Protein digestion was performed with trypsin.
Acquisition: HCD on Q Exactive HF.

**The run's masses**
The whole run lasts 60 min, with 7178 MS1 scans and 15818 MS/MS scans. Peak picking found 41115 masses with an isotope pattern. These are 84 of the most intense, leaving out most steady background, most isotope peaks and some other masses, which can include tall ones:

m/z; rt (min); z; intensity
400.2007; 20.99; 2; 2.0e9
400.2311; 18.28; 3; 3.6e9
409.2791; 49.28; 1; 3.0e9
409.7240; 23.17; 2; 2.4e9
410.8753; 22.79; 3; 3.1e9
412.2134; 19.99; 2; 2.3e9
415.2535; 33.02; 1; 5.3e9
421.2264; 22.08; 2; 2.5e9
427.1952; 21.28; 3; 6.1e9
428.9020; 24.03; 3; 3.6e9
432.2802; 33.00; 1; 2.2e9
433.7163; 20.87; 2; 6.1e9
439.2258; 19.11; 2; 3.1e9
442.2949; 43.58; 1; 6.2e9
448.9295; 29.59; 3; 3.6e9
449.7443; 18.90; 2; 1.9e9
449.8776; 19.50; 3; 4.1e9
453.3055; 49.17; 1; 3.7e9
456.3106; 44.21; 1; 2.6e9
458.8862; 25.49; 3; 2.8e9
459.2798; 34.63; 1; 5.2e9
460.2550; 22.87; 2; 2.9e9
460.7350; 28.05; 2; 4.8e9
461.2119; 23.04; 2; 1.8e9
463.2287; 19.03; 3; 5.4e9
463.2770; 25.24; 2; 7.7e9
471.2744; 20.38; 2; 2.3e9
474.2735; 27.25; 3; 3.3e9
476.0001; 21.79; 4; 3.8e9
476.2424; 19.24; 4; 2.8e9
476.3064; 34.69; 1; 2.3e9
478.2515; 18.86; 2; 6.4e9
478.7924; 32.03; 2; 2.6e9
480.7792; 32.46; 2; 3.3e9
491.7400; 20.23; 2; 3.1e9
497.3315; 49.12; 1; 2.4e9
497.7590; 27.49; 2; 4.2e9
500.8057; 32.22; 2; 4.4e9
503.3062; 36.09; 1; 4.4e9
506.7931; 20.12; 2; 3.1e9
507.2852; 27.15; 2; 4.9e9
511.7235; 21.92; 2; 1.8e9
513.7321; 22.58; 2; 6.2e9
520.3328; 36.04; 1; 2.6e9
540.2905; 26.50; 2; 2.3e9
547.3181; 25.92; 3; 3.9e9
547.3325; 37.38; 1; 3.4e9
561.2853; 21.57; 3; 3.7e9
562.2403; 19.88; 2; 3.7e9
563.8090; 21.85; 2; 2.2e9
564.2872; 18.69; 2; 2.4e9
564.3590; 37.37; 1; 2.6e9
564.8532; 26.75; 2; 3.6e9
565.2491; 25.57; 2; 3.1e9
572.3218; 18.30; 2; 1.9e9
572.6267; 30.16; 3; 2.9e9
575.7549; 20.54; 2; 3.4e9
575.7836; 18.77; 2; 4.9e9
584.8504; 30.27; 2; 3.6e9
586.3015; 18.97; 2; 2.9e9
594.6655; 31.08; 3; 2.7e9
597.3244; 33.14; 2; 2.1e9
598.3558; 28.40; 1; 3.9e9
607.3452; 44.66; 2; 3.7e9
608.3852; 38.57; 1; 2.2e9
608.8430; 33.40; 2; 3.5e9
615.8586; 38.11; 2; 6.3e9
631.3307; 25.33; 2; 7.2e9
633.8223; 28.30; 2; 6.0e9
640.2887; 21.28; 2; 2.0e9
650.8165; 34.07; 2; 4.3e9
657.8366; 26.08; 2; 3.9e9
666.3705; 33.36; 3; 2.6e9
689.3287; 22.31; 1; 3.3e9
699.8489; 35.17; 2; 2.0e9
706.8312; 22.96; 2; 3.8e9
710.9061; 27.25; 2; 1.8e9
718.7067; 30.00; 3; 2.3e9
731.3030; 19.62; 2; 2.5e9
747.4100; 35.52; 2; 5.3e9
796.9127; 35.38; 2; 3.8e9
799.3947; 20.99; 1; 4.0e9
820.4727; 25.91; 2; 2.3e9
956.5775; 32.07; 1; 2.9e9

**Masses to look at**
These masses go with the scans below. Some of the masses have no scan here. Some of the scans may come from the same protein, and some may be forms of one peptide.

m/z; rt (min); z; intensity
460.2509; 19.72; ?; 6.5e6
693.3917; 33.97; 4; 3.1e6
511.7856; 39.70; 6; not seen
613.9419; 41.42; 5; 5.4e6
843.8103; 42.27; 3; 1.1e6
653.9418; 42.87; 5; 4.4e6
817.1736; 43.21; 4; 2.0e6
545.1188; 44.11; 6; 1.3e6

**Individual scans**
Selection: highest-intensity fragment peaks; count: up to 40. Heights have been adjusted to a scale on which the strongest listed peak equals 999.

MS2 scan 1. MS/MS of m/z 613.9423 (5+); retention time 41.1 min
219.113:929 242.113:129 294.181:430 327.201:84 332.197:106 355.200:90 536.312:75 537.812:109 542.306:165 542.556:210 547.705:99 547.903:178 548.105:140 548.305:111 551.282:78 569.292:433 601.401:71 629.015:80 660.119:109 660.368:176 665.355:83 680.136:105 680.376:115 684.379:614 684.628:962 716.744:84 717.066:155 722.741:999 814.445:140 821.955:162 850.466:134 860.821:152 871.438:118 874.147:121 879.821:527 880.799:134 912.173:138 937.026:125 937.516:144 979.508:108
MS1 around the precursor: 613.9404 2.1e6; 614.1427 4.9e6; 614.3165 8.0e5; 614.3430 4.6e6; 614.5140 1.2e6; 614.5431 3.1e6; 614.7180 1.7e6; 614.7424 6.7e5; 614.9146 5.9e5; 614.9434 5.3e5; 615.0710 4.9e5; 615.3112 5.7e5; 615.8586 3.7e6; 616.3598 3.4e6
Sequence: AFLPGSLVDVRPVRDTLHLEGKELEFK - highly likely
Explained peaks: 219.113 = b2, 242.113 = PGS internal, 294.181 = y2, 332.197 = b3, 355.200 = LPGS internal, 536.312 = y4, 547.705 = y24 5+, 547.903 = y24 5+ 13C, 548.105 = y24 5+ 13C2, 548.305 = y24 5+ 13C3, 569.292 = PGSLVD internal, 665.355 = y5, 722.741 = y18 3+, 850.466 = y7, 860.821 = y22 3+, 879.821 = y23 3+, 912.173 = y24 3+, 979.508 = y8

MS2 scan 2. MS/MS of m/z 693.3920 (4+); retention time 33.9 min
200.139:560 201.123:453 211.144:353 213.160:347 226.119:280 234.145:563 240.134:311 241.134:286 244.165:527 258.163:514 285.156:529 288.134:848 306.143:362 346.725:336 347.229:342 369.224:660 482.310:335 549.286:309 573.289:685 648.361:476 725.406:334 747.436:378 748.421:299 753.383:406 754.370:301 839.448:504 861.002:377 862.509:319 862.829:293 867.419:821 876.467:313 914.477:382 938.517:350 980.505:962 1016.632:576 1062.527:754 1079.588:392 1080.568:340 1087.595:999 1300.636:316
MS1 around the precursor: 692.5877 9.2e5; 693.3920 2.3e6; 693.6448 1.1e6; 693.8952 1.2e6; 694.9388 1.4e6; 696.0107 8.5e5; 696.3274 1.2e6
Sequence: not identified

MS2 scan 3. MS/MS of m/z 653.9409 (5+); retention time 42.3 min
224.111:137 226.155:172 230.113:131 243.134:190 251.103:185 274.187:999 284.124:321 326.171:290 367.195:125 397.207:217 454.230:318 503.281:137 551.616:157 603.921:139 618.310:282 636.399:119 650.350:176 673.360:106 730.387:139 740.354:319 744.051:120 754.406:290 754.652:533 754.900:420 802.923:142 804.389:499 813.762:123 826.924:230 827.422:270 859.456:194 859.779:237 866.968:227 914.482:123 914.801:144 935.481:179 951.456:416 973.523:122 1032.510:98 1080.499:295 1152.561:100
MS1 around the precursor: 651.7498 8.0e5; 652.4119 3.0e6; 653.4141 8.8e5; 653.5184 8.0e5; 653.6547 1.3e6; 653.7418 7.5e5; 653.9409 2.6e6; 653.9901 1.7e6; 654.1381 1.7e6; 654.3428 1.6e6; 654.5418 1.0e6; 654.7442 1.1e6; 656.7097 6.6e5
Sequence: SYPLDIHS(+27.99)VQDHLKELADRYAIVANDVR - less likely
Explained peaks: 251.103 = b2, 274.187 = y2, 326.171 = PLD internal, 603.921 = y26 5+, 673.360 = y6, 802.923 = y14 2+, 827.422 = b21 3+, 859.779 = y22 3+, 866.968 = y15 2+, 973.523 = y25 3+

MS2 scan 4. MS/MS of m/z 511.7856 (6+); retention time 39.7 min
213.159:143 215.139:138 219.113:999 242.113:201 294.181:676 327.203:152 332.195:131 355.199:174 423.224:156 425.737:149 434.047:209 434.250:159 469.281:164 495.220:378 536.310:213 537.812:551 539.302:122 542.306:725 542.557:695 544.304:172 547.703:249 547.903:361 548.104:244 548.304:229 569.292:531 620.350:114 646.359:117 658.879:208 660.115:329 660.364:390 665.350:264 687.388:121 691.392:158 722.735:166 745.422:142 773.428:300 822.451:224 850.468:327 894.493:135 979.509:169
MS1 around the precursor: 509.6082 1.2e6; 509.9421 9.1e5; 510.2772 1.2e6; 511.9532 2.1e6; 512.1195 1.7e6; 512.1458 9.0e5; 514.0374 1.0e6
Same neutral mass as scan 1, at another charge. Recurring here: scan 1's b2, b3, y2, y4, y5, y7, y8 and y18 3+.
Sequence: AFLPGSLVDVRPVRDTLHLEGKELEFK - highly likely
Explained peaks: 219.113 = b2, 242.113 = PGS internal, 294.181 = y2, 332.195 = b3, 355.199 = LPGS internal, 423.224 = y3, 425.737 = y7 2+, 536.310 = y4, 569.292 = PGSLVD internal, 665.350 = y5, 722.735 = y18 3+, 850.468 = y7, 979.509 = y8

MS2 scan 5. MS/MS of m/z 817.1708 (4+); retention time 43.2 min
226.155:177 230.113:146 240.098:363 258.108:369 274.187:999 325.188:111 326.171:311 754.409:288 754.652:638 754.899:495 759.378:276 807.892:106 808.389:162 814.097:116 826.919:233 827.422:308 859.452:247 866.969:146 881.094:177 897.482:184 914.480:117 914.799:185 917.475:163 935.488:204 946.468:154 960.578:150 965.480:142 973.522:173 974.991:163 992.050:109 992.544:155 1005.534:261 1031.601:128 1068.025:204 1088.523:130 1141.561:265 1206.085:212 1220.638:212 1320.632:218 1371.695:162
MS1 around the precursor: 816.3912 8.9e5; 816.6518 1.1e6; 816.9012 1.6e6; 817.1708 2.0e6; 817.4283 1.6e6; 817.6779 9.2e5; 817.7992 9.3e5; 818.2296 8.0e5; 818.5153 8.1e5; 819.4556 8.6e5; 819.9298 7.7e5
Sequence: no peptide assigned

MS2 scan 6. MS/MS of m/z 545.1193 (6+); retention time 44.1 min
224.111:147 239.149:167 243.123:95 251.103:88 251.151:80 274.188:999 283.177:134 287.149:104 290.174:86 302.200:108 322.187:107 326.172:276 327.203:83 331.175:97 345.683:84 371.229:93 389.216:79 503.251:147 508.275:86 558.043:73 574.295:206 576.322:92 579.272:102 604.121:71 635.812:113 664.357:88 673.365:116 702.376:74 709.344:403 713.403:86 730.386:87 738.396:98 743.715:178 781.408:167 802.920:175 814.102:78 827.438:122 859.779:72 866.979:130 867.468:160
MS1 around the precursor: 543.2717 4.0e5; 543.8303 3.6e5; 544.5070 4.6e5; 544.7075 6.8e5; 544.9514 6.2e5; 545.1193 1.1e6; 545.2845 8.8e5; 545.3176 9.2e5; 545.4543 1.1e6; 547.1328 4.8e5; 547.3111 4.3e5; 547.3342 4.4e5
Sequence: SYPLDIHS(+27.99)VQDHLKELADRYAIVANDVR - less likely
Explained peaks: 243.123 = y4-H2O 2+, 251.103 = b2, 274.188 = y2, 326.172 = PLD internal, 371.229 = LKE internal, 389.216 = y3, 503.251 = y4, 574.295 = y5, 673.365 = y6, 738.396 = y13 2+, 802.920 = y14 2+, 814.102 = y21 3+, 859.779 = y22 3+, 866.979 = y15 2+

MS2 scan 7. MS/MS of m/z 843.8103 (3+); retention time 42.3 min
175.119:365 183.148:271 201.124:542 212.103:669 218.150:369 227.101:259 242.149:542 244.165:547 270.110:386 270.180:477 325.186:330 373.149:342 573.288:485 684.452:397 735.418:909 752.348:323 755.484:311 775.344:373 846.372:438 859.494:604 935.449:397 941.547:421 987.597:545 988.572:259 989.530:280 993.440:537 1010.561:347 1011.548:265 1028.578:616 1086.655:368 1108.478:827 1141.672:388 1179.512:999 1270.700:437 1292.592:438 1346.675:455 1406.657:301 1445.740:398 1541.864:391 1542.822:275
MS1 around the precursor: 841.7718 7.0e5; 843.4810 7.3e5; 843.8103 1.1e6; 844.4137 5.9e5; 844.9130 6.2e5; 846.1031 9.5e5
Sequence: RVTITIAADSIETAVKSELVNVAK picked at isotope +1 - about even / RVTITIAADSIETAVKSELVN(+0.98)VAK - less likely
The extra dalton could be deamidation or an isotope peak.
Explained peaks (first sequence): 201.124 = y2-NH3, 218.150 = y2, 684.452 = b6, 755.484 = b7, 859.494 = y8, 941.547 = b9, 987.597 = y9, 1010.561 = b10-H2O, 1011.548 = b10-NH3, 1028.578 = b10, 1086.655 = y10, 1141.672 = b11, 1270.700 = b12, 1541.864 = b15

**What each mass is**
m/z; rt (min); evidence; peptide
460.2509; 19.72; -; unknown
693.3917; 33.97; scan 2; unknown
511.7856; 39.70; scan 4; AFLPGSLVDVRPVRDTLHLEGKELEFK
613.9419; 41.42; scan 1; AFLPGSLVDVRPVRDTLHLEGKELEFK
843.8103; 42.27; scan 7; RVTITIAADSIETAVKSELVNVAK picked at isotope +1 (only a guess)
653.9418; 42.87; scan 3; SYPLDIHS(+27.99)VQDHLKELADRYAIVANDVR (only a guess)
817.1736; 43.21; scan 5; unknown
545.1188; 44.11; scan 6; SYPLDIHS(+27.99)VQDHLKELADRYAIVANDVR (only a guess)